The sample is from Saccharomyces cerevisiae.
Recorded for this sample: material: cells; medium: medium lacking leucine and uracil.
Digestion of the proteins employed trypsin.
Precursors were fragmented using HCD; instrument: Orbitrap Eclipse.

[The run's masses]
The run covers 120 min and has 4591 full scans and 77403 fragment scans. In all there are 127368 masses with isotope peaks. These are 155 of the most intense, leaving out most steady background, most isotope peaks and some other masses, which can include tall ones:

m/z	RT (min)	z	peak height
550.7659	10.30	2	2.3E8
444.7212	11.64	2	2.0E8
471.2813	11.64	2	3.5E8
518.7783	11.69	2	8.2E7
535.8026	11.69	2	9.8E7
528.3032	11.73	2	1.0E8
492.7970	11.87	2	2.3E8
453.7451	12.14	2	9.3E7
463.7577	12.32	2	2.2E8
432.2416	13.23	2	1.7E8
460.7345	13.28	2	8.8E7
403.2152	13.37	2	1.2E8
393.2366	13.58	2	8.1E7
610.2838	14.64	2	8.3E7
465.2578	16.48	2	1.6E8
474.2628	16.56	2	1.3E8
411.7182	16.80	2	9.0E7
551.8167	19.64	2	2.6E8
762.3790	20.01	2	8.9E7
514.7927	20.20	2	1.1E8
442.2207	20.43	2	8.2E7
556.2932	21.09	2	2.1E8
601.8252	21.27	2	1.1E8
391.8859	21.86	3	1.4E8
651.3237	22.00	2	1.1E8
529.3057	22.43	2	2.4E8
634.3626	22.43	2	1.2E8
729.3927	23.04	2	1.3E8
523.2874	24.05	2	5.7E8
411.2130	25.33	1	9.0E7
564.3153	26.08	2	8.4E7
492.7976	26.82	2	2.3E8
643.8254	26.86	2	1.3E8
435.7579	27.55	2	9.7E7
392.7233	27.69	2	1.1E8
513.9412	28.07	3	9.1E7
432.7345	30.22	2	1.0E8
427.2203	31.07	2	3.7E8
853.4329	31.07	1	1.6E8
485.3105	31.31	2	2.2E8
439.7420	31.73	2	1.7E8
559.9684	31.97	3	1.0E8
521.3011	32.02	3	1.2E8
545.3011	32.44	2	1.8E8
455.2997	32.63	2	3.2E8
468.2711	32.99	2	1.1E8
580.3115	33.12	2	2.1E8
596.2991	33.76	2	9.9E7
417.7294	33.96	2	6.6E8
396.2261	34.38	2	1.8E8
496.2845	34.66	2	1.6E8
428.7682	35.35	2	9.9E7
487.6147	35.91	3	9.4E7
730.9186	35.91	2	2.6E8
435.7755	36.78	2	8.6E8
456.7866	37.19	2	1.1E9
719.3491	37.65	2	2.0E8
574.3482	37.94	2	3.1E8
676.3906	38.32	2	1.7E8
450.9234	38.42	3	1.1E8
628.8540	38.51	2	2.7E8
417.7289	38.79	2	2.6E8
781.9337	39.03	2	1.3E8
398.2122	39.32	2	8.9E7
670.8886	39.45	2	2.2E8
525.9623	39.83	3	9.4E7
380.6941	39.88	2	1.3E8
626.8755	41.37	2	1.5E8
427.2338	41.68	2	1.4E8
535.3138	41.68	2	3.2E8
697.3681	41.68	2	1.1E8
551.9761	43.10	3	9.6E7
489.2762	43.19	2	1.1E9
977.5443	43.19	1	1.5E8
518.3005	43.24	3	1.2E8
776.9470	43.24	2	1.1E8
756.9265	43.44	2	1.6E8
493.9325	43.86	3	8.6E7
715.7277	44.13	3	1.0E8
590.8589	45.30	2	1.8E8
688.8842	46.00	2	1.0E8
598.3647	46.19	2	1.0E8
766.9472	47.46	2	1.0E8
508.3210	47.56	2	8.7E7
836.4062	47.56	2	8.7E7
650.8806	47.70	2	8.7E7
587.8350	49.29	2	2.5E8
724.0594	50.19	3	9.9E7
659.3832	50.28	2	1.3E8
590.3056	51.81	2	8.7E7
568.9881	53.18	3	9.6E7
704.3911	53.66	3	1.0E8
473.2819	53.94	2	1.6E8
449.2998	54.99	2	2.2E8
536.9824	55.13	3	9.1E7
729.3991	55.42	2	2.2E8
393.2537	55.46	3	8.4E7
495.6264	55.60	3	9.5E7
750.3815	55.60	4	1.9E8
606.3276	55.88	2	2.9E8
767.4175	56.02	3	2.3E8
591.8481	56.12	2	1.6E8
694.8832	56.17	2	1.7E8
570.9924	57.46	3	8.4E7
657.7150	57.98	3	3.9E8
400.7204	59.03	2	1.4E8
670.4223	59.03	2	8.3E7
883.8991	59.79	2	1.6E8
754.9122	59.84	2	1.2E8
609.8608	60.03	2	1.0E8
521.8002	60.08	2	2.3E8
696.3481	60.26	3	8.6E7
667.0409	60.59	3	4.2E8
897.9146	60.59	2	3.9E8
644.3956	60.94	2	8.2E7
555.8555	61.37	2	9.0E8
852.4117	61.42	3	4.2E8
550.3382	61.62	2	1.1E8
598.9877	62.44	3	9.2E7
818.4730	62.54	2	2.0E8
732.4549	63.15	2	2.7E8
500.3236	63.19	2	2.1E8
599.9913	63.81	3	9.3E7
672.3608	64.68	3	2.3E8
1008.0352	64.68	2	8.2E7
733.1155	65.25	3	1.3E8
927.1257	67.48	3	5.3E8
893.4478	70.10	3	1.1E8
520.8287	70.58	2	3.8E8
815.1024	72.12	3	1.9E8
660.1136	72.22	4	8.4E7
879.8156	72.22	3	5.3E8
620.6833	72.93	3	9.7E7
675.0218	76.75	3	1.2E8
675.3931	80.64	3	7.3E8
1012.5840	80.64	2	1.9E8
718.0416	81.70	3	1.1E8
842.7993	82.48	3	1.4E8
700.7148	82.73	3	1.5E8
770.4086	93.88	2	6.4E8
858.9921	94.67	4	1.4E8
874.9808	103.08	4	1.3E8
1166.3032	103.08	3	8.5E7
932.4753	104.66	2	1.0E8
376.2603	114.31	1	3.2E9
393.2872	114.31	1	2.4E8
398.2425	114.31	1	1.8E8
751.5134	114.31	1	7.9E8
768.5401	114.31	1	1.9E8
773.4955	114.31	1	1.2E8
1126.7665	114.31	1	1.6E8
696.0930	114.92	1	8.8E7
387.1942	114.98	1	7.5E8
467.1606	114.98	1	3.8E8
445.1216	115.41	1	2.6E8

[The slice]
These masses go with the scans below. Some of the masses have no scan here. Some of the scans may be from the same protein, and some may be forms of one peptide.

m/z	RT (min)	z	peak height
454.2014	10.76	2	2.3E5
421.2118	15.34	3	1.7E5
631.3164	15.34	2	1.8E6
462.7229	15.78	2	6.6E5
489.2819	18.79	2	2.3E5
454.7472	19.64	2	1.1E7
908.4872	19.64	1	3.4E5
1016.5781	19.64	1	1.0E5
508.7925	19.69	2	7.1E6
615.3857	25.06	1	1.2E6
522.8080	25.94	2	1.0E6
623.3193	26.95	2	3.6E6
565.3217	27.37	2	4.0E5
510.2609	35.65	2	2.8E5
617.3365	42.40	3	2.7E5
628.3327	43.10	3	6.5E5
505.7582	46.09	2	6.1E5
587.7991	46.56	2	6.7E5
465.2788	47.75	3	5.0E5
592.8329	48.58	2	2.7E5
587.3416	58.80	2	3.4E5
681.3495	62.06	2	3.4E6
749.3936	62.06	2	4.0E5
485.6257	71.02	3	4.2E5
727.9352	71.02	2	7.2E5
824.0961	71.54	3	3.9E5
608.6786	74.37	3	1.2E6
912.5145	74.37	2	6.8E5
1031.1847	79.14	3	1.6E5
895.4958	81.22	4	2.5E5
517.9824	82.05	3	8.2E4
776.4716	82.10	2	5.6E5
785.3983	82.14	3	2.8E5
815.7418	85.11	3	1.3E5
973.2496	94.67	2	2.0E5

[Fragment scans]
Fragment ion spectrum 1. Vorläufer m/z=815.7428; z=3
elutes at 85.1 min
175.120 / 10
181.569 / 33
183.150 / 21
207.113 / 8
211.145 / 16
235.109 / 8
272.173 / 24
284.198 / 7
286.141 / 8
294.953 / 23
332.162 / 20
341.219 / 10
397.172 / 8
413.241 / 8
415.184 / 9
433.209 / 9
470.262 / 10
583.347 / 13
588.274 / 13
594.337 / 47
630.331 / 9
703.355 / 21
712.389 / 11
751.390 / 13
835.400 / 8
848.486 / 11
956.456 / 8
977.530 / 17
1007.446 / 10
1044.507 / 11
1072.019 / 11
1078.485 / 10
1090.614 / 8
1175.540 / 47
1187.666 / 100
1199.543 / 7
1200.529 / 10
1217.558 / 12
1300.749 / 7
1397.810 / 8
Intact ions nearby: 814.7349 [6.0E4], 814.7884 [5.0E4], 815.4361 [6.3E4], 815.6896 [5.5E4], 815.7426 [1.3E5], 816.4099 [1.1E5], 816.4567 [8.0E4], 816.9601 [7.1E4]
Peak labels: y1 +R = 175.120, y7 = 835.400, y9 +GD = 1007.446, y10 +A = 1078.485, y11 +P = 1175.540, y11 2+ = 588.274, b5 = 630.331, b9 = 1044.507
Candidates:
1. VC[+57.0215]SLK[+42.0106]ADLDILPAGDMTEIGER 85%
2. other 15%
Source protein: Oligomycin resistance ATP-dependent permease YOR1 (YOR1, P53049)

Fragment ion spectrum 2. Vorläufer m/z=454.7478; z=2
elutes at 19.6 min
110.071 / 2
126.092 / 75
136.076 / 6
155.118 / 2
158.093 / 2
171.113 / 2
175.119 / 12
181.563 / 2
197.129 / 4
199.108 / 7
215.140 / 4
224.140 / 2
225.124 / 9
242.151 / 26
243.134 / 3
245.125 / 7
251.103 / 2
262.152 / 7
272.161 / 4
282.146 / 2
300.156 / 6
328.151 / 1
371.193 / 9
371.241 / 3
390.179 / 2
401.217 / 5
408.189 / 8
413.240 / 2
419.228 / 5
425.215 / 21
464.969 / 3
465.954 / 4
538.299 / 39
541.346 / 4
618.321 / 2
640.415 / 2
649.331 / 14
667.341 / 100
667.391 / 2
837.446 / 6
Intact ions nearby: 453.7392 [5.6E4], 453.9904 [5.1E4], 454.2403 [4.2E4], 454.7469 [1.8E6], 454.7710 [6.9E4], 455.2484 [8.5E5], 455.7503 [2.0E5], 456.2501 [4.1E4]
Peak labels: y1 +R = 175.119, y2 +S = 262.152, y3 +Y = 425.215, y4 +I = 538.299, y5 +E = 667.341, y6 +K[+42.0106] = 837.446, y6 2+ = 419.228, b2 +AK[+42.0106] = 242.151, b3 +E = 371.193, y1-NH3 = 158.093, y2-NH3 = 245.125, y3-NH3 = 408.189, y5-H2O = 649.331, b2-H2O = 224.140, b2-NH3 = 225.124, internal EI-CO = 215.140, internal EI = 243.134, internal YS = 251.103, internal K[+42.0106]E-CO = 272.161, internal K[+42.0106]E-H2O = 282.146, internal K[+42.0106]E = 300.156, internal K[+42.0106]EI = 413.240, immonium K(ac)-NH3 = 126.092, immonium Y = 136.076
Candidates:
1. AK[+42.0106]EIYSR 99%
Source protein: V-type proton ATPase subunit D (VMA8, P32610)

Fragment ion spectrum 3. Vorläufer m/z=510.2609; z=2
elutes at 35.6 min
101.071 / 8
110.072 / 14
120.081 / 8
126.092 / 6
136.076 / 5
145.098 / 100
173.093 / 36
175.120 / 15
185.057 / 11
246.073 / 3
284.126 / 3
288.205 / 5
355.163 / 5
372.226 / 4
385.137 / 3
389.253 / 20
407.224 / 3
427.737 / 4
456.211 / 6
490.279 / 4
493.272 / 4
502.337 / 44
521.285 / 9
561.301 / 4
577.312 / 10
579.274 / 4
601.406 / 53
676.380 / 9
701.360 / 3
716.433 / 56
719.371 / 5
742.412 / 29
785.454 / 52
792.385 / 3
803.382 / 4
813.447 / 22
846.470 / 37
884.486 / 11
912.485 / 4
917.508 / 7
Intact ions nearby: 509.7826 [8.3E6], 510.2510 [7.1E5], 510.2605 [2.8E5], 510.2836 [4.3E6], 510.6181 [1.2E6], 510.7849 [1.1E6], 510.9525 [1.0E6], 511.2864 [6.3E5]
Peak labels: y1 +R = 175.120, y4 +C[+57.0215]FP = 579.274, y6 +NV = 792.385, immonium F = 120.081
Candidates:
1. INNVC[+57.0215]FPR 90%
Source protein: NAD-capped RNA hydrolase NPY1 (NPY1, P53164)

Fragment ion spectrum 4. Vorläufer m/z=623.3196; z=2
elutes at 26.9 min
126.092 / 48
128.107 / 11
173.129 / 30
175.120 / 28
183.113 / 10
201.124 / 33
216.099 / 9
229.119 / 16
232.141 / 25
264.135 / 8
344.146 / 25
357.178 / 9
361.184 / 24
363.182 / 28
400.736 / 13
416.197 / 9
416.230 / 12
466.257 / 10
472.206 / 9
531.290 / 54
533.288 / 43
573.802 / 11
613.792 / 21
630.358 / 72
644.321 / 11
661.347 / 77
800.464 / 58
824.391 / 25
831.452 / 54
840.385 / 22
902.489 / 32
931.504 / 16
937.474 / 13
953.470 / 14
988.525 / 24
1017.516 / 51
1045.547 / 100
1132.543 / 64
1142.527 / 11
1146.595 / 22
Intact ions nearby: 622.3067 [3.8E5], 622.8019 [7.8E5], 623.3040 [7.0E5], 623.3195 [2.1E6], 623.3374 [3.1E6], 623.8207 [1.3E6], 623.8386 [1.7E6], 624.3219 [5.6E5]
Peak labels: y1 +R = 175.120, y2 +G = 232.141, y3 +M = 363.182, y4 +K[+42.0106] = 533.288, y5 +Q = 661.347, y6 +K[+42.0106] = 831.452, y6 2+ = 416.230, y7 +A = 902.489, y8 +D = 1017.516, y9 +D = 1132.543, b2 +ID = 229.119, b3 +D = 344.146, b6 2+ +AK[+42.0106]Q = 357.178, y5-NH3 = 644.321, a2 = 201.124, internal DDAK[+42.0106] = 472.206, immonium K(ac)-NH3 = 126.092
Candidates:
1. IDDAK[+42.0106]QK[+42.0106]MGR 90%
Source protein: V-type proton ATPase subunit D (VMA8, P32610)

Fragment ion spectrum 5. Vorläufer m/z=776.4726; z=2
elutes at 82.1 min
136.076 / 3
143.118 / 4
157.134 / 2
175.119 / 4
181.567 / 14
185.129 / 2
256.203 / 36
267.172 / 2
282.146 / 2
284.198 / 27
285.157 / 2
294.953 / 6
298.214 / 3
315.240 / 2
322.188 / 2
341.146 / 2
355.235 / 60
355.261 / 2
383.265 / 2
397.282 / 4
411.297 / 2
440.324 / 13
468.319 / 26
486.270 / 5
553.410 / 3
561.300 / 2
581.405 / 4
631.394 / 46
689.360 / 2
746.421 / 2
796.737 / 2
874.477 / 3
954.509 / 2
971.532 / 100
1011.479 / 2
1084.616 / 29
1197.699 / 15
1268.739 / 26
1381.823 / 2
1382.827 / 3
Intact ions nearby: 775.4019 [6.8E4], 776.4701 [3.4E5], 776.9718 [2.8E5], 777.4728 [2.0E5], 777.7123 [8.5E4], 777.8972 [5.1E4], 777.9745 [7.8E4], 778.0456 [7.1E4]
Peak labels: y1 +R = 175.119, y2 +F = 322.188, y5 +PVL = 631.394, y6 +D = 746.421, y7 +Q = 874.477, y8 +P = 971.532, y8 2+ = 486.270, y9 +I = 1084.616, y10 +I = 1197.699, y11 +A = 1268.739, y12 +L = 1381.823, b2 +K[+42.0106]L = 284.198, b3 +A = 355.235, b4 +I = 468.319, b5 +I = 581.405, y8-NH3 = 954.509, b2-NH3 = 267.172, a1 = 143.118, a2 = 256.203, a4 = 440.324, a5 = 553.410, internal LA-CO = 157.134, internal LA = 185.129, internal LAI = 298.214, internal PQD = 341.146, internal LAII = 411.297, y12 iso1 = 1382.827
Candidates:
1. K[+42.0106]LAIIPQDPVLFR 99%
Source protein: Oligomycin resistance ATP-dependent permease YOR1 (YOR1, P53049)

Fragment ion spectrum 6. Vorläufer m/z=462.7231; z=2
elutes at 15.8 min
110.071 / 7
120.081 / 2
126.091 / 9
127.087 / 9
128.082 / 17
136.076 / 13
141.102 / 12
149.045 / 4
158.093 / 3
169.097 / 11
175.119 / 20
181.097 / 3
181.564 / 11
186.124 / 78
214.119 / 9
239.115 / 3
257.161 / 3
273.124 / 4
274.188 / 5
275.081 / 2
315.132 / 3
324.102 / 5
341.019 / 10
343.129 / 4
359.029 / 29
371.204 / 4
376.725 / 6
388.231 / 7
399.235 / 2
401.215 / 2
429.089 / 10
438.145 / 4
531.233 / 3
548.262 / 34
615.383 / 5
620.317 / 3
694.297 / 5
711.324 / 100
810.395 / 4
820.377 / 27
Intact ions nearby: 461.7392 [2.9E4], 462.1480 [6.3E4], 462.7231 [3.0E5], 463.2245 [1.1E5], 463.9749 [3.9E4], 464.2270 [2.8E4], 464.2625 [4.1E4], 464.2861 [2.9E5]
Peak labels: y1 +R = 175.119, y2 +V = 274.188, y3 +N = 388.231, y4 +C[+57.0215] = 548.262, y5 +Y = 711.324, y6 +V = 810.395, b2 +NV = 214.119, y1-NH3 = 158.093, y2-NH3 = 257.161, y3-NH3 = 371.204, y4-NH3 = 531.233, y5-NH3 = 694.297, a2 = 186.124, internal C[+57.0215]N = 275.081, internal YC[+57.0215] = 324.102, internal YC[+57.0215]N = 438.145, immonium Y = 136.076
Candidates:
1. NVYC[+57.0215]NVR 99%
Source protein: NAD-capped RNA hydrolase NPY1 (NPY1, P53164)

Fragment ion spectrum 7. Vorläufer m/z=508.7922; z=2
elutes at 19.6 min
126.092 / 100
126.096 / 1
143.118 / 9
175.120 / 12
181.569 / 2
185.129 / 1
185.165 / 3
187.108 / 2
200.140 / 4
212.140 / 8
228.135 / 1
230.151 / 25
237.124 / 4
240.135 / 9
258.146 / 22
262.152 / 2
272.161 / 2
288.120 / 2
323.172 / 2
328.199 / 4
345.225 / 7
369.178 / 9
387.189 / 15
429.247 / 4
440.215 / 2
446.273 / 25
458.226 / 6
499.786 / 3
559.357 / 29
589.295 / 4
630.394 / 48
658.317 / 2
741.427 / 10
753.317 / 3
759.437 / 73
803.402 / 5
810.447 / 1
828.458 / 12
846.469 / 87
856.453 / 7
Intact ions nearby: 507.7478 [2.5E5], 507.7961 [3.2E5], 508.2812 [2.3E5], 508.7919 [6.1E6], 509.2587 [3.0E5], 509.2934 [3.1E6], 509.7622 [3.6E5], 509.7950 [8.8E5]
Peak labels: y1 +R = 175.120, y2 +K[+42.0106] = 345.225, y3 +T = 446.273, y4 +L = 559.357, y5 +A = 630.394, y6 +E = 759.437, y7 +S = 846.469, b2 +K[+42.0106]S = 258.146, b3 +E = 387.189, b4 +A = 458.226, y2-NH3 = 328.199, y3-NH3 = 429.247, y6-H2O = 741.427, y7-H2O = 828.458, b2-H2O = 240.135, b3-H2O = 369.178, b4-H2O = 440.215, a1 = 143.118, a2 = 230.151, p-H2O 2+ = 499.786, internal AL = 185.129, internal TK[+42.0106] = 272.161, internal SEA = 288.120, immonium K(ac)-NH3 = 126.092
Candidates:
1. K[+42.0106]SEALTK[+42.0106]R 90%
Source protein: V-type proton ATPase subunit D (VMA8, P32610)

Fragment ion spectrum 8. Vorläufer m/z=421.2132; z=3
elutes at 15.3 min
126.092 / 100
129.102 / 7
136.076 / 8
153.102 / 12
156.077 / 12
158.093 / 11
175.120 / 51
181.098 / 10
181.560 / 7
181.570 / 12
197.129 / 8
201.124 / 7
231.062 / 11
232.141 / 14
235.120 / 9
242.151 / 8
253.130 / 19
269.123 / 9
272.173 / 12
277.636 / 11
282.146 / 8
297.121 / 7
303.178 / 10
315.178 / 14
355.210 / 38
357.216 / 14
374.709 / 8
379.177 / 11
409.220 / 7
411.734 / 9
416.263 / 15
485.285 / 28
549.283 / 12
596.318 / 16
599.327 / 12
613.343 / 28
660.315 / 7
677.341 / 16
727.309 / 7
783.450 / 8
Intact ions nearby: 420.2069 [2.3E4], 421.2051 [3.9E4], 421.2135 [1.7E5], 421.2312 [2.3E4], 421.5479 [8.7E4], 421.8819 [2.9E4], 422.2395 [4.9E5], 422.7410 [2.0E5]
Relative to scan 4, the neutral mass is about 15.99 Da heavier. The peaks in common include scan 4's y1 and y2. Shifted by that mass: scan 4's y3 to 379.177, y4 to 549.283, y5 to 677.341.
Peak labels: y1 +R = 175.120, y2 +G = 232.141, y3 +M[+15.9949] = 379.177, y4 +K[+42.0106] = 549.283, y5 +Q = 677.341, y1-NH3 = 158.093, y3-CH4SO = 315.178, y4-CH4SO = 485.285, y5-CH4SO = 613.343, y5-NH3 = 660.315, y6-CH4SO = 783.450, a2 = 201.124, immonium K(ac)-NH3 = 126.092
Candidates:
1. IDDAK[+42.0106]QK[+42.0106]M[+15.9949]GR 85%
2. other 15%
Source protein: V-type proton ATPase subunit D (VMA8, P32610)

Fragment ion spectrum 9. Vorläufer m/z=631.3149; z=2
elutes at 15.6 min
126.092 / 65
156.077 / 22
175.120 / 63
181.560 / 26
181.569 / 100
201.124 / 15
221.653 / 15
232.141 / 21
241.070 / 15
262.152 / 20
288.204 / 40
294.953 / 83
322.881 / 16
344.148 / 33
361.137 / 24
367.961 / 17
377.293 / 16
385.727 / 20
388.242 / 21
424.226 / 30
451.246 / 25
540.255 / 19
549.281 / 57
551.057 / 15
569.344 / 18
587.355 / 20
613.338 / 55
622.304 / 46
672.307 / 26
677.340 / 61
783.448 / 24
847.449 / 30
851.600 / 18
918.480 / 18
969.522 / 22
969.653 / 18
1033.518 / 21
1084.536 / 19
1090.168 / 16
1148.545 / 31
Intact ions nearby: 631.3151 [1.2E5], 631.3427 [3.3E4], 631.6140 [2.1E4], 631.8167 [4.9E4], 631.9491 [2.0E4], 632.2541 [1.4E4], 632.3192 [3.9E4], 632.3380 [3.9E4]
Same neutral mass as scan 8, at another charge and at about the same time. Shared peaks include that scan's y1, y2, y4 and y5.
Peak labels: y1 +R = 175.120, y2 +G = 232.141, y4 +K[+42.0106]M[+15.9949] = 549.281, y5 +Q = 677.340, y6 +K[+42.0106] = 847.449, y6 2+ = 424.226, y7 +A = 918.480, y8 +D = 1033.518, y9 +D = 1148.545, b3 +IDD = 344.148, y6-CH4SO = 783.448, y9-CH4SO = 1084.536, a2 = 201.124, p-H2O 2+ = 622.304, immonium K(ac)-NH3 = 126.092
Candidates:
1. IDDAK[+42.0106]QK[+42.0106]M[+15.9949]GR 90%
Source protein: V-type proton ATPase subunit D (VMA8, P32610)

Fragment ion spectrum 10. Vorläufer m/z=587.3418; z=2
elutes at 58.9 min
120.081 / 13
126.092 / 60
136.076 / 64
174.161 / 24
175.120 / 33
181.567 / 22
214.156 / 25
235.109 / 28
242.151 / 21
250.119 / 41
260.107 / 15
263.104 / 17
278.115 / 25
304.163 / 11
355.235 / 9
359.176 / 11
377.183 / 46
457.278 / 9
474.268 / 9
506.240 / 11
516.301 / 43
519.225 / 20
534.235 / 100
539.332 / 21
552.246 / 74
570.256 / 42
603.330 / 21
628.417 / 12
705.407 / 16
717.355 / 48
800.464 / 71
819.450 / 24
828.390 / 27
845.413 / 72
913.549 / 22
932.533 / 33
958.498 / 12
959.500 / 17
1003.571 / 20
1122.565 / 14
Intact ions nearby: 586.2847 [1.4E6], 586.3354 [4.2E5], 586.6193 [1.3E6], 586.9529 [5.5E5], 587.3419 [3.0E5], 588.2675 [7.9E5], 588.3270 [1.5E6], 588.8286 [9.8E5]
Peak labels: y1 +R = 175.120, y6 = 705.407, y7 +N = 819.450, y8 +L = 932.533, y9 +A = 1003.571, b2 +K[+42.0106]A = 242.151, b3 +L = 355.235, a2 = 214.156, immonium F = 120.081, immonium K(ac)-NH3 = 126.092
Candidates:
1. K[+42.0106]ALNFNVIGR 99%
Source protein: mRNA-decapping enzyme subunit 1 (DCP1, Q12517)

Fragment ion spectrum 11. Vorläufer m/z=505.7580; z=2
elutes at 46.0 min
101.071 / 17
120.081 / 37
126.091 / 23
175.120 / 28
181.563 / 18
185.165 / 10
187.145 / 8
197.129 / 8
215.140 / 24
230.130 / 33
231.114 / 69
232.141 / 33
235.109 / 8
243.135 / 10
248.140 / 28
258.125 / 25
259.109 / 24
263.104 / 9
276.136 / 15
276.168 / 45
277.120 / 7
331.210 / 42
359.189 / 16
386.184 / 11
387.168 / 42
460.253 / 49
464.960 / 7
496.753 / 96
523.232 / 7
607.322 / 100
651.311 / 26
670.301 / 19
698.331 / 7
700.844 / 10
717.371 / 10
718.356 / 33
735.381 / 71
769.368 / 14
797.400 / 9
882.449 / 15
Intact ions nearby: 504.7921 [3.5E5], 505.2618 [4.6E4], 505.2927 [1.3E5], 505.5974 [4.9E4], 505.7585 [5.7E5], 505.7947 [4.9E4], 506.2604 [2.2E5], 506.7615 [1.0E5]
Peak labels: y1 +R = 175.120, y2 +G = 232.141, y3 +V = 331.210, y4 +E = 460.253, y5 +F = 607.322, y6 +Q = 735.381, y7 +F = 882.449, b2 +QF = 276.136, y6-H2O = 717.371, y6-NH3 = 718.356, y6-H2O 2+ = 359.189, b2-H2O = 258.125, b2-NH3 = 259.109, b3-H2O = 386.184, b3-NH3 = 387.168, a1 = 101.071, a2 = 248.140, p-H2O 2+ = 496.753, internal FE = 277.120, immonium F = 120.081
Candidates:
1. QFQFEVGR 99%
Source protein: CTP synthase 2 (URA8, P38627)

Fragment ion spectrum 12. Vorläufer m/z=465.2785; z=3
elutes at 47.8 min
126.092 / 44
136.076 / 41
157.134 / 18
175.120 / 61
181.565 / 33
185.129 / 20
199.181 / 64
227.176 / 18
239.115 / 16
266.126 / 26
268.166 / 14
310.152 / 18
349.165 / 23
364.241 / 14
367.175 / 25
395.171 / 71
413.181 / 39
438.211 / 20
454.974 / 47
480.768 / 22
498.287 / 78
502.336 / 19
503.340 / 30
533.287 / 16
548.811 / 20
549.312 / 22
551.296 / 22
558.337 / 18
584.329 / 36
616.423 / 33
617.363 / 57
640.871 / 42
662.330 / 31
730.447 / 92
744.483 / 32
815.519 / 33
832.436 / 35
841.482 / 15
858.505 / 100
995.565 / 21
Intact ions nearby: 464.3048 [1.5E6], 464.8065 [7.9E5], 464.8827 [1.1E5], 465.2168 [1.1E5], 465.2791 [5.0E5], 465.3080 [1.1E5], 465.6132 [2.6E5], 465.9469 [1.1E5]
Peak labels: y1 +R = 175.120, y5 = 617.363, y6 +L = 730.447, y7 +Q = 858.505, y8 +H = 995.565, y8 2+ = 498.287, y9 2+ +T = 548.811, y10 2+ +A = 584.329, y11 2+ +L = 640.871, b2 +IL = 227.176, y7-NH3 = 841.482, a2 = 199.181, internal LA-CO = 157.134, internal LA = 185.129, internal TH = 239.115, internal HQ = 266.126, internal ATH = 310.152, internal THQ-H2O = 349.165, internal THQ = 367.175, internal ATHQ = 438.211, y9 2+ iso1 = 549.312
Candidates:
1. ILATHQLSLIER 99%
Source protein: Oligomycin resistance ATP-dependent permease YOR1 (YOR1, P53049)

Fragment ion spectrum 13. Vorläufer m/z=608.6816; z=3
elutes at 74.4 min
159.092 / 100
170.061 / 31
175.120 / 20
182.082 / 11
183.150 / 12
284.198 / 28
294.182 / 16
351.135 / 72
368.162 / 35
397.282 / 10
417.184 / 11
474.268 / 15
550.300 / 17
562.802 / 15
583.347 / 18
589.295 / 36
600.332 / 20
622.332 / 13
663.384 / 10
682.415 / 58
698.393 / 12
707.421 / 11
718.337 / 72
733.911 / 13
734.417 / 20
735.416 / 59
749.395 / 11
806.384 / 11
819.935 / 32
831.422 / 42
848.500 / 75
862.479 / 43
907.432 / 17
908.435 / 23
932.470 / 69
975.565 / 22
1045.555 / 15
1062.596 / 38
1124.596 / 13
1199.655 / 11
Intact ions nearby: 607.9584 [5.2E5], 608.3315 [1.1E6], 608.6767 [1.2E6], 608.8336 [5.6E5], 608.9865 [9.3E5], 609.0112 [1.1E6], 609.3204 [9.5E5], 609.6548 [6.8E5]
Peak labels: y1 +R = 175.120, y3 +K[+42.0106]E = 474.268, y4 +D = 589.295, y5 +E = 718.337, y6 +L = 831.422, y7 +T = 932.470, y8 +L = 1045.555, b2 +LK[+42.0106] = 284.198, b3 +L = 397.282, b5 +GE = 583.347, b6 +V = 682.415, y9-H2O = 1124.596, y9-H2O 2+ = 562.802
Candidates:
1. LK[+42.0106]LGEVPLTLEDK[+42.0106]ER 85%
2. other 15%
Source protein: CTP synthase 2 (URA8, P38627)

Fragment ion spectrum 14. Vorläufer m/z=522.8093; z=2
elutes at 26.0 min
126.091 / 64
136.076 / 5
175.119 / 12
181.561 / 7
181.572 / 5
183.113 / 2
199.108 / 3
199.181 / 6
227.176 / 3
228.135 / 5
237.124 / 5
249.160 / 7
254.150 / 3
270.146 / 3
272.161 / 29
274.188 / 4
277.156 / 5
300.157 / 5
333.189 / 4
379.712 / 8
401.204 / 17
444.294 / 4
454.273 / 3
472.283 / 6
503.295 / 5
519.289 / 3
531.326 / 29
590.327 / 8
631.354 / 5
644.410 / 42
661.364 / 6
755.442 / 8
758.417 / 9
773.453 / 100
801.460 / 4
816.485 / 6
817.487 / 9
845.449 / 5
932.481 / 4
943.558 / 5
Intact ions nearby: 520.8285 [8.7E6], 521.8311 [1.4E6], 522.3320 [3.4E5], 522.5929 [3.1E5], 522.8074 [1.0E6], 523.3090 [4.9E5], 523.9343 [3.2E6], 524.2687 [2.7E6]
Peak labels: y1 +R = 175.119, y2 +V = 274.188, y3 +K[+42.0106] = 444.294, y4 +S = 531.326, y5 +I = 644.410, y6 +E = 773.453, y7 +K[+42.0106] = 943.558, y7 2+ = 472.283, b2 +TK[+42.0106] = 272.161, b3 +E = 401.204, y6-H2O = 755.442, b2-H2O = 254.150, internal K[+42.0106]E = 300.157, immonium K(ac)-NH3 = 126.091
Candidates:
1. TK[+42.0106]EISK[+42.0106]VR 90%
Source protein: Oligomycin resistance ATP-dependent permease YOR1 (YOR1, P53049)

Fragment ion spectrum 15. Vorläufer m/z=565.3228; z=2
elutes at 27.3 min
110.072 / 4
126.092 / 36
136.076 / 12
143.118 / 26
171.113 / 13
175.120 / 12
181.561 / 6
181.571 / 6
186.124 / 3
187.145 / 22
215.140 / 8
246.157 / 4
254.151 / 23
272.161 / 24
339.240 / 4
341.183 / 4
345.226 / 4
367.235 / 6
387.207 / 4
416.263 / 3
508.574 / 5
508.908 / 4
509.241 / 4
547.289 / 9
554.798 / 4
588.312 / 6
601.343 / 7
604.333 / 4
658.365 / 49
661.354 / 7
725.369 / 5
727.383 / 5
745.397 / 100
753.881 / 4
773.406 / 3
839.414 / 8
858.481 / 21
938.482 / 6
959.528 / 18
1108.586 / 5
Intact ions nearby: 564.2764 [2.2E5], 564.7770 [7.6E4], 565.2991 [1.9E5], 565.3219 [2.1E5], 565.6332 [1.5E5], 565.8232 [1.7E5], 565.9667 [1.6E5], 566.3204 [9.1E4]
Peak labels: y1 +R = 175.120, y2 +A = 246.157, y3 +K[+42.0106] = 416.263, y5 +GQ = 601.343, y6 +G = 658.365, y7 +S = 745.397, y8 +L = 858.481, y9 +T = 959.528, b2 +GI = 171.113, b3 +T = 272.161, y7-H2O = 727.383, b3-H2O = 254.151, b4-H2O = 367.235, a2 = 143.118, internal IT-CO = 187.145, internal IT = 215.140, immonium K(ac)-NH3 = 126.092
Candidates:
1. GITLSGGQK[+42.0106]AR 99%
Source protein: Oligomycin resistance ATP-dependent permease YOR1 (YOR1, P53049)

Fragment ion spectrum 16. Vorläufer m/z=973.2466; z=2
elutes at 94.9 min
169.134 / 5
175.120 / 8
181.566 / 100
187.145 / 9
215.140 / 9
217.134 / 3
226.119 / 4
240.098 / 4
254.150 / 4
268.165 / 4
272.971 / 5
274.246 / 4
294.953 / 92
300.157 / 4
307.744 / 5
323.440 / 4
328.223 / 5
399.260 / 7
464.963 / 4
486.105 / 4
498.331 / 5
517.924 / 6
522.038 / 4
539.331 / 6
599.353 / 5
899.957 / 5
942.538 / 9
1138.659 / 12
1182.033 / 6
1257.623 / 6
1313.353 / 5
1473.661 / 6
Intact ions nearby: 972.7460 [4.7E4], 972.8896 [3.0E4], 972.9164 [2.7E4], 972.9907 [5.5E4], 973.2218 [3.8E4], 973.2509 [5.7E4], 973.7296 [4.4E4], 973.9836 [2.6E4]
Peak labels: no assignments
Candidates: not identified

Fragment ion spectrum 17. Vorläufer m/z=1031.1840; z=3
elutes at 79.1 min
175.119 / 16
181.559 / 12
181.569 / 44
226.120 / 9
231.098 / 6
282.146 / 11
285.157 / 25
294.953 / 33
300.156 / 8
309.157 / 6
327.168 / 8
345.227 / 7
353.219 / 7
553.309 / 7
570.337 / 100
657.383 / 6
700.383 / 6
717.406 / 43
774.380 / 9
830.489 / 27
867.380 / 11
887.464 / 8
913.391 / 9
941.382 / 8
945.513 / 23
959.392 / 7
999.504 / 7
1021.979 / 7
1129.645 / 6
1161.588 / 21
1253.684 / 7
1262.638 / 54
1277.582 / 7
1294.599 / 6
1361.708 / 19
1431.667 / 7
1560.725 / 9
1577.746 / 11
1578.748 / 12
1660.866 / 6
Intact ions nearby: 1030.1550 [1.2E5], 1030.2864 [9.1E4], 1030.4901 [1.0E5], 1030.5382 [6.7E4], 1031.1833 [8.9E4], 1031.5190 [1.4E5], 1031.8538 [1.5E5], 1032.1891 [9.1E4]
Peak labels: y1 +R = 175.119, y2 +K[+42.0106] = 345.227, y4 +PQ = 570.337, y5 +F = 717.406, y6 +I = 830.489, y7 +D = 945.513, y9 +ES = 1161.588, y10 +T = 1262.638, y11 +V = 1361.708, y13 +EK[+42.0106] = 1660.866, b2 +NK[+42.0106] = 285.157, b6 = 774.380, b7 +L = 887.464, b12 = 1431.667, b13 +E = 1560.725, y4-NH3 = 553.309, y5-NH3 = 700.383, b17-NH3 2+ = 1021.979, internal PQ = 226.120, internal TE = 231.098, internal EK[+42.0106]-H2O = 282.146, internal EK[+42.0106] = 300.156, internal PQT-H2O = 309.157, internal PQT = 327.168
Candidates:
1. NK[+42.0106]PQTYLNSDDIEK[+42.0106]VTESDIFPQK[+42.0106]R 85%
2. other 15%
Source protein: Oligomycin resistance ATP-dependent permease YOR1 (YOR1, P53049)

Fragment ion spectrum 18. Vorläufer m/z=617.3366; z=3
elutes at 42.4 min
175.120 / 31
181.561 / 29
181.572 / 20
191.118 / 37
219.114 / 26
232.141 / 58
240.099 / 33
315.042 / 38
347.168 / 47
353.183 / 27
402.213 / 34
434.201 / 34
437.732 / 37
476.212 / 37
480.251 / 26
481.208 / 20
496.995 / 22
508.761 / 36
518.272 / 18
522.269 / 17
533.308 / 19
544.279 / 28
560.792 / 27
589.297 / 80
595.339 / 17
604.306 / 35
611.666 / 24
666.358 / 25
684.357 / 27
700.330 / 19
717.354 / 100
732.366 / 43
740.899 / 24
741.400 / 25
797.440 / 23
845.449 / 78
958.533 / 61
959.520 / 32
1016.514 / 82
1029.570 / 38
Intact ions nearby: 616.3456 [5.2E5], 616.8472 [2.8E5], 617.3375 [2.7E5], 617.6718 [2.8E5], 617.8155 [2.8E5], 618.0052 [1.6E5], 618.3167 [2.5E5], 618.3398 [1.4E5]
Peak labels: y1 +R = 175.120, y3 +GD = 347.168, y4 +S = 434.201, y5 +K[+42.0106] = 604.306, y6 +Q = 732.366, y7 +L = 845.449, y8 +I = 958.533, y9 +A = 1029.570, y13 2+ = 740.899, y14 2+ +L = 797.440, b2-NH3 = 240.099, b3-NH3 = 353.183, b6-H2O = 666.358, b7-H2O 2+ = 402.213, b8-H2O 2+ = 437.732, p-NH3 3+ = 611.666, y13 2+ iso1 = 741.400
Candidates:
1. QQLLSNHAILQK[+42.0106]SGDR 99%
Source protein: t-SNARE VTI1 (VTI1, Q04338)

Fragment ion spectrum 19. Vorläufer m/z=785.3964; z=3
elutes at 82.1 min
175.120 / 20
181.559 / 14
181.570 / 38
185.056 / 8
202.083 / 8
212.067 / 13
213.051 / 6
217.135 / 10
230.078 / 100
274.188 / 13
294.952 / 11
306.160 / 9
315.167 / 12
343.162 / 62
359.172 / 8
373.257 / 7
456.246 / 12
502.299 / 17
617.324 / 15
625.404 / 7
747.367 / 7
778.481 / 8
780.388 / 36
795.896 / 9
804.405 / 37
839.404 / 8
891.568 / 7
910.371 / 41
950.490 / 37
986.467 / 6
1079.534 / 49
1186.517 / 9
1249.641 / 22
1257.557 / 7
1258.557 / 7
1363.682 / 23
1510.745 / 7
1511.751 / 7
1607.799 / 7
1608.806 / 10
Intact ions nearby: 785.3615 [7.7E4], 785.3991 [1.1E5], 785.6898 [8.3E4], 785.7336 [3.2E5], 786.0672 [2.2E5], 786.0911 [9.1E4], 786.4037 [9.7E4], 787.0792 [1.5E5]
Peak labels: y1 +R = 175.120, y2 +V = 274.188, y3 +V = 373.257, y4 +E = 502.299, y5 +D = 617.324, y6 +Y = 780.388, y7 +K[+42.0106] = 950.490, y8 +E = 1079.534, y9 +K[+42.0106] = 1249.641, y10 +N = 1363.682, y11 +F = 1510.745, y12 +P = 1607.799, y12 2+ = 804.405, b2 +DN = 230.078, b3 +I = 343.162, b4 +I = 456.246, b7 +FGS = 747.367, y12-NH3 2+ = 795.896, y13-NH3 2+ = 839.404, b2-H2O = 212.067, b2-NH3 = 213.051, a2 = 202.083, a3 = 315.167, internal PFN = 359.172, y11 iso1 = 1511.751, y12 iso1 = 1608.806
Candidates:
1. DNIIFGSPFNK[+42.0106]EK[+42.0106]YDEVVR 90%
Source protein: Oligomycin resistance ATP-dependent permease YOR1 (YOR1, P53049)

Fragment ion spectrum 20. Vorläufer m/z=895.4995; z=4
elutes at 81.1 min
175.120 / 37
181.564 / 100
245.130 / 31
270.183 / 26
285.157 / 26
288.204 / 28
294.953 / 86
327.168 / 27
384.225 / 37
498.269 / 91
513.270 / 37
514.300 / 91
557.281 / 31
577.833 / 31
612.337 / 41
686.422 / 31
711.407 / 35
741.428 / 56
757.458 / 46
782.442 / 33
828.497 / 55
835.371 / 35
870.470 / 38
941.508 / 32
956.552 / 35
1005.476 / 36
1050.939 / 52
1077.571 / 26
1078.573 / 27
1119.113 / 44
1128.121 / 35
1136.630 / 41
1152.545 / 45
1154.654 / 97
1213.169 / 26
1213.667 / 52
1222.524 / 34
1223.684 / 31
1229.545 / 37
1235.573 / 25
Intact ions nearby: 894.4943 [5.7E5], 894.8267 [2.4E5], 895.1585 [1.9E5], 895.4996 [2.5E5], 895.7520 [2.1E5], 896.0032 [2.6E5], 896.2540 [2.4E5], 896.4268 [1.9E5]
Peak labels: y1 +R = 175.120, y2 +L = 288.204, y5 +IK[+42.0106]D = 686.422, y6 +A = 757.458, y7 +A = 828.497, y8 +Q = 956.552, y10 +PT = 1154.654, y10 2+ = 577.833, b11 = 1223.684, b11 2+ = 612.337, b20 2+ = 1128.121, b21 2+ +K[+42.0106] = 1213.169, b25 3+ = 941.508, b5-H2O = 557.281, b20-H2O 2+ = 1119.113, internal PTQ = 327.168, internal QAAI = 384.225, b21 2+ iso1 = 1213.667
Candidates:
1. ENFALIHVSLVPVIHGEQK[+42.0106]TK[+42.0106]PTQAAIK[+42.0106]DLR 35%
2. other 65%
Source protein: CTP synthase 2 (URA8, P38627), if the peptide is right

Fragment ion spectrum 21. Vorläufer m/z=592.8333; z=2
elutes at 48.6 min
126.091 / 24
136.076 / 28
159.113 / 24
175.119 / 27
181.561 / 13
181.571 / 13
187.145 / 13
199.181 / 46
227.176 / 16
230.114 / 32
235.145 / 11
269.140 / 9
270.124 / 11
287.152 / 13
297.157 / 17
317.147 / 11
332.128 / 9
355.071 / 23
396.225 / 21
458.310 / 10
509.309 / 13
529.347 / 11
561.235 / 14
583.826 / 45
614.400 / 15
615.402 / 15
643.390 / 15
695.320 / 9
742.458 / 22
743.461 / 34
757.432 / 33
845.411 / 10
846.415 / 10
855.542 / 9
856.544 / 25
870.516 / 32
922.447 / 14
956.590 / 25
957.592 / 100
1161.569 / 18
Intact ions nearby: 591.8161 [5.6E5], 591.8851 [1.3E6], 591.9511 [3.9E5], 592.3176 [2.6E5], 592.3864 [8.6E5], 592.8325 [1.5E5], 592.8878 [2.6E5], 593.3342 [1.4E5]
Peak labels: y1 +R = 175.119, y3 +LK[+42.0106] = 458.310, y4 +A = 529.347, y5 +N = 643.390, y6 +N = 757.432, y7 +L = 870.516, a2 = 287.152, p-H2O 2+ = 583.826, immonium K(ac)-NH3 = 126.091
Candidates:
1. QWLNNALK[+42.0106]R 99%
Source protein: Ribonucleases P/MRP protein subunit POP8 (POP8, P38208)

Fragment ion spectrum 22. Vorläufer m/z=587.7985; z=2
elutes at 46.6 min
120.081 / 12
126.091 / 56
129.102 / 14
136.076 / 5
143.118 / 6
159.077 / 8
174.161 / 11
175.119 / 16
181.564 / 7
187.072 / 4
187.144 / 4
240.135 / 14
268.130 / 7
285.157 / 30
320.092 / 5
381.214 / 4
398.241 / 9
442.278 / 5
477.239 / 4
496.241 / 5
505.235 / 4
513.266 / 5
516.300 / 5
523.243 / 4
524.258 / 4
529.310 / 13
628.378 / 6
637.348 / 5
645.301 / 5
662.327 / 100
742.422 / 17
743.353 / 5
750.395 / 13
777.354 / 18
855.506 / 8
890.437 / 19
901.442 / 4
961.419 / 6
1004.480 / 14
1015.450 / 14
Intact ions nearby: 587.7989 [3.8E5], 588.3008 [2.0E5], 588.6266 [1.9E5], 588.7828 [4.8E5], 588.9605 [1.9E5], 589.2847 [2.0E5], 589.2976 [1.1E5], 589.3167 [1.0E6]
Peak labels: y1 +R = 175.119, y5 = 662.327, y6 +D = 777.354, y7 +L = 890.437, y8 +N = 1004.480, b2 +K[+42.0106]N = 285.157, b3 +L = 398.241, b4 +D = 513.266, y5-NH3 = 645.301, b2-NH3 = 268.130, b3-NH3 = 381.214, b4-NH3 = 496.241, a1 = 143.118, immonium F = 120.081, immonium K(ac)-NH3 = 126.091
Candidates:
1. K[+42.0106]NLDPFNER 95%
Source protein: Oligomycin resistance ATP-dependent permease YOR1 (YOR1, P53049)

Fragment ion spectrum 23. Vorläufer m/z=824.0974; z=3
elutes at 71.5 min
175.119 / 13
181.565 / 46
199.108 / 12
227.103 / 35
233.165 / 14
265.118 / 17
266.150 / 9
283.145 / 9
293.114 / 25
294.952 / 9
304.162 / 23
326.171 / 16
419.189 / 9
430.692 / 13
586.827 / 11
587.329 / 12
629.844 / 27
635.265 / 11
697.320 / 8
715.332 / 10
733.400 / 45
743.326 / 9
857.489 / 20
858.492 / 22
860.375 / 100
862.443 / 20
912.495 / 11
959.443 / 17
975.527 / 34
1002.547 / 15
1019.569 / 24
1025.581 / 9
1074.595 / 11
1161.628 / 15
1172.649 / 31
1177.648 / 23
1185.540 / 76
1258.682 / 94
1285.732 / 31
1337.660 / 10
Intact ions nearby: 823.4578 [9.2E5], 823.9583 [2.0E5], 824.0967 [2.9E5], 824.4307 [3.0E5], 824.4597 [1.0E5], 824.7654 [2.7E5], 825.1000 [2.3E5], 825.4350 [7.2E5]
Peak labels: y1 +R = 175.119, y2 +E = 304.162, y3 +D = 419.189, y5 +TD = 635.265, y7 +PQ = 860.375, y7 2+ = 430.692, y8 +V = 959.443, y10 +PE = 1185.540, b8 = 1002.547, b9 +K[+42.0106] = 1172.649, b9 2+ = 586.827, b10 +I = 1285.732, a2 = 233.165, internal PEV = 326.171, b9 2+ iso1 = 587.329
Candidates:
1. LFSFLHSK[+42.0106]K[+42.0106]IPEVPQTDDER 40%
2. other 60%
Source protein: Oligomycin resistance ATP-dependent permease YOR1 (YOR1, P53049), if the peptide is right

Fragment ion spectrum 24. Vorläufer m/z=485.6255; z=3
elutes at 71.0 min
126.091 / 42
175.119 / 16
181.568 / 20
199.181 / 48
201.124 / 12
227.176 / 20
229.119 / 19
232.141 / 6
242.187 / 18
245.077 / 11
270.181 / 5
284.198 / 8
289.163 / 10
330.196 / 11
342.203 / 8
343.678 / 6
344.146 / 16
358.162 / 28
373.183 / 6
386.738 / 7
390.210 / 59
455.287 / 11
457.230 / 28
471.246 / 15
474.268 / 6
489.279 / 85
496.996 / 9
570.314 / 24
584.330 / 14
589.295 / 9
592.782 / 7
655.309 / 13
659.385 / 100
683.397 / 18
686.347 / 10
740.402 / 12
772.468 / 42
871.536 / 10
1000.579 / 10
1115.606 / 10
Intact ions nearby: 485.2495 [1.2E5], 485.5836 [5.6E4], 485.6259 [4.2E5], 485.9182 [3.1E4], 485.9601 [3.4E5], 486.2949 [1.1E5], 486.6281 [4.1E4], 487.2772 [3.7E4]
Peak labels: y1 +R = 175.119, y2 +N = 289.163, y3 +T = 390.210, y4 +V = 489.279, y5 +K[+42.0106] = 659.385, y5 2+ = 330.196, y6 +I = 772.468, y6 2+ = 386.738, y7 +V = 871.536, y8 +E = 1000.579, y9 +D = 1115.606, b2 +II = 227.176, b4 +LD = 455.287, b5 +E = 584.330, b6 +V = 683.397, y3-NH3 = 373.183, a2 = 199.181, internal VT = 201.124, internal LD = 229.119, internal K[+42.0106]V-CO = 242.187, internal DE = 245.077, internal K[+42.0106]V = 270.181, internal IK[+42.0106] = 284.198, internal ILD = 342.203, internal DEV = 344.146, internal LDE = 358.162, internal LDEV = 457.230, internal ILDE = 471.246, immonium K(ac)-NH3 = 126.091
Candidates:
1. IILDEVIK[+42.0106]VTNR 99%
Source protein: V-type proton ATPase subunit D (VMA8, P32610)

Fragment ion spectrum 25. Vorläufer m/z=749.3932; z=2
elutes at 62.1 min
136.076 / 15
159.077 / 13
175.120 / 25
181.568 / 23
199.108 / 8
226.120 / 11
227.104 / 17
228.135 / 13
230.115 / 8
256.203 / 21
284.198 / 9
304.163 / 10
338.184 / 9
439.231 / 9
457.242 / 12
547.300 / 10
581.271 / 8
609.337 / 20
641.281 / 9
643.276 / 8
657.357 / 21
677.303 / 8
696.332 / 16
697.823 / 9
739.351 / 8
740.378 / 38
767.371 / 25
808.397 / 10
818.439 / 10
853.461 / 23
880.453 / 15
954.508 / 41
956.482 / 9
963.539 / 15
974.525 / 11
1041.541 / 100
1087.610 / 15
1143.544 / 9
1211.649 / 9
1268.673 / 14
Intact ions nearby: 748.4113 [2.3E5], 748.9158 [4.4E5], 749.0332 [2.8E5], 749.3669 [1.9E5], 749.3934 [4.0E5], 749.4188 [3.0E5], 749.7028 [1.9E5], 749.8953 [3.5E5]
Peak labels: y1 +R = 175.120, y2 +Y = 338.184, y5 +SAL = 609.337, y6 +M = 740.378, y7 +I = 853.461, y8 +T = 954.508, y9 +S = 1041.541, y10 +K[+42.0106] = 1211.649, y11 +G = 1268.673, b2 +TG = 159.077, b3 +A = 230.115, b5 +GK[+42.0106] = 457.242, b5-H2O = 439.231, internal GK[+42.0106] = 228.135, immonium Y = 136.076
Candidates:
1. TGAGK[+42.0106]STIMSALYR 99%
Source protein: Oligomycin resistance ATP-dependent permease YOR1 (YOR1, P53049)

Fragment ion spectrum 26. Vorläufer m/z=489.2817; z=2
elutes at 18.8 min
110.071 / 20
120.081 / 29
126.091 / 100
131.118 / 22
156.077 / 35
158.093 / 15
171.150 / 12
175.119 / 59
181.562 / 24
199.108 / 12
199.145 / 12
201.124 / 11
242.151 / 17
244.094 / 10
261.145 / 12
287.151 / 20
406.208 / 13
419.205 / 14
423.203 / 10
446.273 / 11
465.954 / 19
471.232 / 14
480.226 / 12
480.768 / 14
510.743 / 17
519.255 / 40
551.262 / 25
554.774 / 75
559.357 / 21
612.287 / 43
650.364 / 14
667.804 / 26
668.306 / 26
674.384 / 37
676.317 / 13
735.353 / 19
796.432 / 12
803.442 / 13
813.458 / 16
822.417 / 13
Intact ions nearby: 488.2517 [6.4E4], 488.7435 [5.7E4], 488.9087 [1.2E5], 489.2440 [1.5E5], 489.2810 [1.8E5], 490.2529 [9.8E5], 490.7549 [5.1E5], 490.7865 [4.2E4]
Peak labels: y1 +R = 175.119, y3 +TK[+42.0106] = 446.273, y4 +I = 559.357, y5 +D = 674.384, b3 +FRD = 419.205, b6 +ITK[+42.0106] = 803.442, y1-NH3 = 158.093, y6-NH3 = 813.458, b2-NH3 = 287.151, p-NH3 2+ = 480.768, immonium F = 120.081, immonium K(ac)-NH3 = 126.091
Candidates:
1. FRDITK[+42.0106]R 99%
Source protein: V-type proton ATPase subunit D (VMA8, P32610)

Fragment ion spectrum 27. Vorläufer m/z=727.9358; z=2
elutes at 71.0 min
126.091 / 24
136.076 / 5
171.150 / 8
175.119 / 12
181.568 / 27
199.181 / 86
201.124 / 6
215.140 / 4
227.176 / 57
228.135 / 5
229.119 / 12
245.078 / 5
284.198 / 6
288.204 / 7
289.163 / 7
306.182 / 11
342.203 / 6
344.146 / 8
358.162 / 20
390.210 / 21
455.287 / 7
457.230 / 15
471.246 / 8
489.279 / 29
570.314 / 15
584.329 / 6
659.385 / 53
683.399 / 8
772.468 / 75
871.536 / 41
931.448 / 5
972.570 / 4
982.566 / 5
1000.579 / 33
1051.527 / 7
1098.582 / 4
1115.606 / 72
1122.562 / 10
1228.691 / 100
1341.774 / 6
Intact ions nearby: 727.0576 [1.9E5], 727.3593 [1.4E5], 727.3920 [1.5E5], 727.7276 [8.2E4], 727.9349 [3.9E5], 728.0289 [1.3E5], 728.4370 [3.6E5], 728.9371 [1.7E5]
The same neutral mass as scan 24, in a different charge state and at about the same time. The peaks in common include scan 24's y2, y3, y4, y5, y6, y7, y8 and y9.
Peak labels: y1 +R = 175.119, y2 +N = 289.163, y3 +T = 390.210, y4 +V = 489.279, y5 +K[+42.0106] = 659.385, y6 +I = 772.468, y7 +V = 871.536, y8 +E = 1000.579, y9 +D = 1115.606, y10 +L = 1228.691, y11 +I = 1341.774, b2 +II = 227.176, b4 +LD = 455.287, b5 +E = 584.329, b6 +V = 683.399, y8-H2O = 982.566, y9-NH3 = 1098.582, a2 = 199.181, internal VT = 201.124, internal LD = 229.119, internal DE = 245.078, internal IK[+42.0106] = 284.198, internal ILD = 342.203, internal DEV = 344.146, internal LDE = 358.162, internal LDEV = 457.230, internal ILDE = 471.246, immonium K(ac)-NH3 = 126.091
Candidates:
1. IILDEVIK[+42.0106]VTNR 99%
Source protein: V-type proton ATPase subunit D (VMA8, P32610)

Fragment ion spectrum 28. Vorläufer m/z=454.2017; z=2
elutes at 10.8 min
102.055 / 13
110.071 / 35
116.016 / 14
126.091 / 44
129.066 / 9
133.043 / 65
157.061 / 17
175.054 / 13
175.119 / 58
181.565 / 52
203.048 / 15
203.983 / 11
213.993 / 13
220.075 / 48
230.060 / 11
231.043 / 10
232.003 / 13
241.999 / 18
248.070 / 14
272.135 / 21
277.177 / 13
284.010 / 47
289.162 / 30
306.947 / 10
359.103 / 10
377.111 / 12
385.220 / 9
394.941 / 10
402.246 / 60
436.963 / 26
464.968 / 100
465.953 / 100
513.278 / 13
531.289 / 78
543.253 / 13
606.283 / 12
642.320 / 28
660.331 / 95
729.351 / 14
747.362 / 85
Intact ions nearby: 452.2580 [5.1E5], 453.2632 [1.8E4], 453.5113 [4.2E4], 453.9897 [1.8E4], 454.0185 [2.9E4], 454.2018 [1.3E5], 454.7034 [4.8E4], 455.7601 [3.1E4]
Peak labels: y1 +R = 175.119, y2 +N = 289.162, y3 +L = 402.246, y4 +E = 531.289, y5 +E = 660.331, y6 +S = 747.362, b2 +C[+57.0215]S = 248.070, b3 +E = 377.111, y2-NH3 = 272.135, y3-NH3 = 385.220, y4-H2O = 513.278, y5-H2O = 642.320, y6-H2O = 729.351, b2-H2O = 230.060, b3-H2O = 359.103, a1 = 133.043, a2 = 220.075, immonium E = 102.055
Candidates:
1. C[+57.0215]SEELNR 99%
Source protein: CTP synthase 2 (URA8, P38627)

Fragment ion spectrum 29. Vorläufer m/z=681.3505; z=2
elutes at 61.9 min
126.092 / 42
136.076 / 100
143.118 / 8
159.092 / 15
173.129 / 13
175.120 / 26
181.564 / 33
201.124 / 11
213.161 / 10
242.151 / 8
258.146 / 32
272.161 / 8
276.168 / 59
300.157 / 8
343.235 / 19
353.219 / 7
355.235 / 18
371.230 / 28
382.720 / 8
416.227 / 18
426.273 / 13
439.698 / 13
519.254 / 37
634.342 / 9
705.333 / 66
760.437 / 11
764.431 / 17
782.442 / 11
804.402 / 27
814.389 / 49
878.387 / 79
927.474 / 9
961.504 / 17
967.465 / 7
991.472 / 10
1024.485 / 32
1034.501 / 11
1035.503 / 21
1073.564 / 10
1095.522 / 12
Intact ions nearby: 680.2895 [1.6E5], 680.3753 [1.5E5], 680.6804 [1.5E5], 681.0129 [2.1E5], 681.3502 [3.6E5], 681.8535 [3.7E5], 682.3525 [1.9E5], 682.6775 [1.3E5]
Peak labels: y1 +R = 175.120, y7 = 878.387, y7 2+ = 439.698, y8 +I = 991.472, b2 +SL = 201.124, b3 +G = 258.146, b4 +L = 371.230, y7-CH4SO = 814.389, y8-CH4SO = 927.474, b4-H2O = 353.219, a2 = 173.129, a4 = 343.235
Candidates:
1. SLGLIPDM[+15.9949]IAC[+57.0215]R 90%
Source protein: CTP synthase 2 (URA8, P38627)

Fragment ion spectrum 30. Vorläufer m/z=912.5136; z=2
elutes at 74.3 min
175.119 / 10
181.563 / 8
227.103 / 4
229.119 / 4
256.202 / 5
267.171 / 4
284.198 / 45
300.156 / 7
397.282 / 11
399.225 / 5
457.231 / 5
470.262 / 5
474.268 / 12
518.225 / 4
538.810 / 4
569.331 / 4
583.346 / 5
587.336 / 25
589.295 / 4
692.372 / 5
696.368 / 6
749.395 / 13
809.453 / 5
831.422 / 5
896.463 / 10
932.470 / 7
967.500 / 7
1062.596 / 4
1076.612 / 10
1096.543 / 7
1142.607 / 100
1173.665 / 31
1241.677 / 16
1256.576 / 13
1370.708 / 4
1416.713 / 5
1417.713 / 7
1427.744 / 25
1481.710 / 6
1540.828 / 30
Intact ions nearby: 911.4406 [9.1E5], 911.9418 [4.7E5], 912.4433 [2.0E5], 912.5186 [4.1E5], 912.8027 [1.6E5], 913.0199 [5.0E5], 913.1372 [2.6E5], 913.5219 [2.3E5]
Same neutral mass as scan 13, at another charge and at about the same time. Recurring here: that scan's b2, b3, b5, y1, y3, y4, y6 and y7.
Peak labels: y1 +R = 175.119, y3 +K[+42.0106]E = 474.268, y4 +D = 589.295, y6 +LE = 831.422, y7 +T = 932.470, y9 +PL = 1142.607, y10 +V = 1241.677, y11 +E = 1370.708, y12 +G = 1427.744, y13 +L = 1540.828, b2 +LK[+42.0106] = 284.198, b3 +L = 397.282, b5 +GE = 583.346, b2-NH3 = 267.171, a2 = 256.202, internal EV = 229.119, internal K[+42.0106]E = 300.156, internal LGEV = 399.225, internal K[+42.0106]LGE = 470.262
Candidates:
1. LK[+42.0106]LGEVPLTLEDK[+42.0106]ER 90%
Source protein: CTP synthase 2 (URA8, P38627)

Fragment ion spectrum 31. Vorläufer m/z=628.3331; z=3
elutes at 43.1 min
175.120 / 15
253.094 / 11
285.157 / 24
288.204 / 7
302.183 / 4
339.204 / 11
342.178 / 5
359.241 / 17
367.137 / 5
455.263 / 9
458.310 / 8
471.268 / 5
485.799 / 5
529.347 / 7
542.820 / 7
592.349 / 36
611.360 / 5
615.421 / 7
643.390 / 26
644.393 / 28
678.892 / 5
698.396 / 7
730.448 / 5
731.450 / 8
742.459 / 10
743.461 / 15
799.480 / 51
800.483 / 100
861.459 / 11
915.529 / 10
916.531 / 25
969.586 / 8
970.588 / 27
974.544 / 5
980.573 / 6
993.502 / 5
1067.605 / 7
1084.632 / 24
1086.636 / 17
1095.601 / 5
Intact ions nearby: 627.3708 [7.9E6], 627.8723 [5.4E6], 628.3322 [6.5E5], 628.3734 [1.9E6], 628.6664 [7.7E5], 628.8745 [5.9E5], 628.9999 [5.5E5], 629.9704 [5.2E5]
Peak labels: y1 +R = 175.120, y5 = 611.360, y6 +S = 698.396, y7 +Y = 861.459, y8 +I = 974.544, b2 +DH = 253.094, b3 +N = 367.137
Candidates:
1. DHNITTGK[+42.0106]IYSHVISR 90%
Source protein: CTP synthase 2 (URA8, P38627)

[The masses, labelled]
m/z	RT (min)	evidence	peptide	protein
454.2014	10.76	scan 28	C[+57.0215]SEELNR	URA8
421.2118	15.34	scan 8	IDDAK[+42.0106]QK[+42.0106]M[+15.9949]GR	VMA8
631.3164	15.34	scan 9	IDDAK[+42.0106]QK[+42.0106]M[+15.9949]GR	VMA8
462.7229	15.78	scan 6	NVYC[+57.0215]NVR	NPY1
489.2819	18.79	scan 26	FRDITK[+42.0106]R	VMA8
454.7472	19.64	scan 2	AK[+42.0106]EIYSR	VMA8
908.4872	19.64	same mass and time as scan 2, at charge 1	AK[+42.0106]EIYSR	VMA8
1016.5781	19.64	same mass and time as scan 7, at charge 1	K[+42.0106]SEALTK[+42.0106]R	VMA8
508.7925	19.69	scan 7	K[+42.0106]SEALTK[+42.0106]R	VMA8
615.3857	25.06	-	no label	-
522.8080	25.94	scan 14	TK[+42.0106]EISK[+42.0106]VR	YOR1
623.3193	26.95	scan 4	IDDAK[+42.0106]QK[+42.0106]MGR	VMA8
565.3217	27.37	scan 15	GITLSGGQK[+42.0106]AR	YOR1
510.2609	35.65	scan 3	INNVC[+57.0215]FPR	NPY1
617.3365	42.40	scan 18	QQLLSNHAILQK[+42.0106]SGDR	VTI1
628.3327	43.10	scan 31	DHNITTGK[+42.0106]IYSHVISR	URA8
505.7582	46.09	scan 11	QFQFEVGR	URA8
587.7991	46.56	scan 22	K[+42.0106]NLDPFNER	YOR1
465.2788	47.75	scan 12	ILATHQLSLIER	YOR1
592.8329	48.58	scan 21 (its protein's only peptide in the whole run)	QWLNNALK[+42.0106]R	POP8 (rests on one peptide)
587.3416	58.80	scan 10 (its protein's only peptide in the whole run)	K[+42.0106]ALNFNVIGR	DCP1 (rests on one peptide)
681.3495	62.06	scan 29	SLGLIPDM[+15.9949]IAC[+57.0215]R	URA8
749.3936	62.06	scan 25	TGAGK[+42.0106]STIMSALYR	YOR1
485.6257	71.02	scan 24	IILDEVIK[+42.0106]VTNR	VMA8
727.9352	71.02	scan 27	IILDEVIK[+42.0106]VTNR	VMA8
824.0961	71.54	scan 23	LFSFLHSK[+42.0106]K[+42.0106]IPEVPQTDDER (only a guess)	YOR1, if the peptide is right
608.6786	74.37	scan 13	LK[+42.0106]LGEVPLTLEDK[+42.0106]ER	URA8
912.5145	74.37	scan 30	LK[+42.0106]LGEVPLTLEDK[+42.0106]ER	URA8
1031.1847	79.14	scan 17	NK[+42.0106]PQTYLNSDDIEK[+42.0106]VTESDIFPQK[+42.0106]R	YOR1
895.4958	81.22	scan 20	ENFALIHVSLVPVIHGEQK[+42.0106]TK[+42.0106]PTQAAIK[+42.0106]DLR (only a guess)	URA8, if the peptide is right
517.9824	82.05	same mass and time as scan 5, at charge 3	K[+42.0106]LAIIPQDPVLFR	YOR1
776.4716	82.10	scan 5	K[+42.0106]LAIIPQDPVLFR	YOR1
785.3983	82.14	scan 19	DNIIFGSPFNK[+42.0106]EK[+42.0106]YDEVVR	YOR1
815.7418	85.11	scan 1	VC[+57.0215]SLK[+42.0106]ADLDILPAGDMTEIGER	YOR1
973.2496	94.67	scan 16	no label	-

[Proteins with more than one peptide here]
- Scans 1, 5, 12, 14, 15, 17, 19, 22 and 25: 9 peptides of Oligomycin resistance ATP-dependent permease YOR1 (YOR1, P53049). These scans cover residues 61-85, 419-426, 666-717, 763-774, 1249-1262, 1289-1301 and 1306-1314 of its 1477 residues. Scan 23 may belong here too.
- Scans 2, 4, 7, 8, 9, 24, 26 and 27: 5 peptides of V-type proton ATPase subunit D (VMA8, P32610). These scans cover residues 35-59, 135-141 and 157-168 of its 256 residues.
- Scans 3 and 6: 2 peptides of NAD-capped RNA hydrolase NPY1 (NPY1, P53164). These scans cover residues 203-209 and 213-220 of its 384 residues.
- Scans 11, 13, 28, 29, 30 and 31: 5 peptides of CTP synthase 2 (URA8, P38627). These scans cover residues 85-100, 165-172, 204-222 and 268-282 of its 578 residues. Scan 20 may belong here too.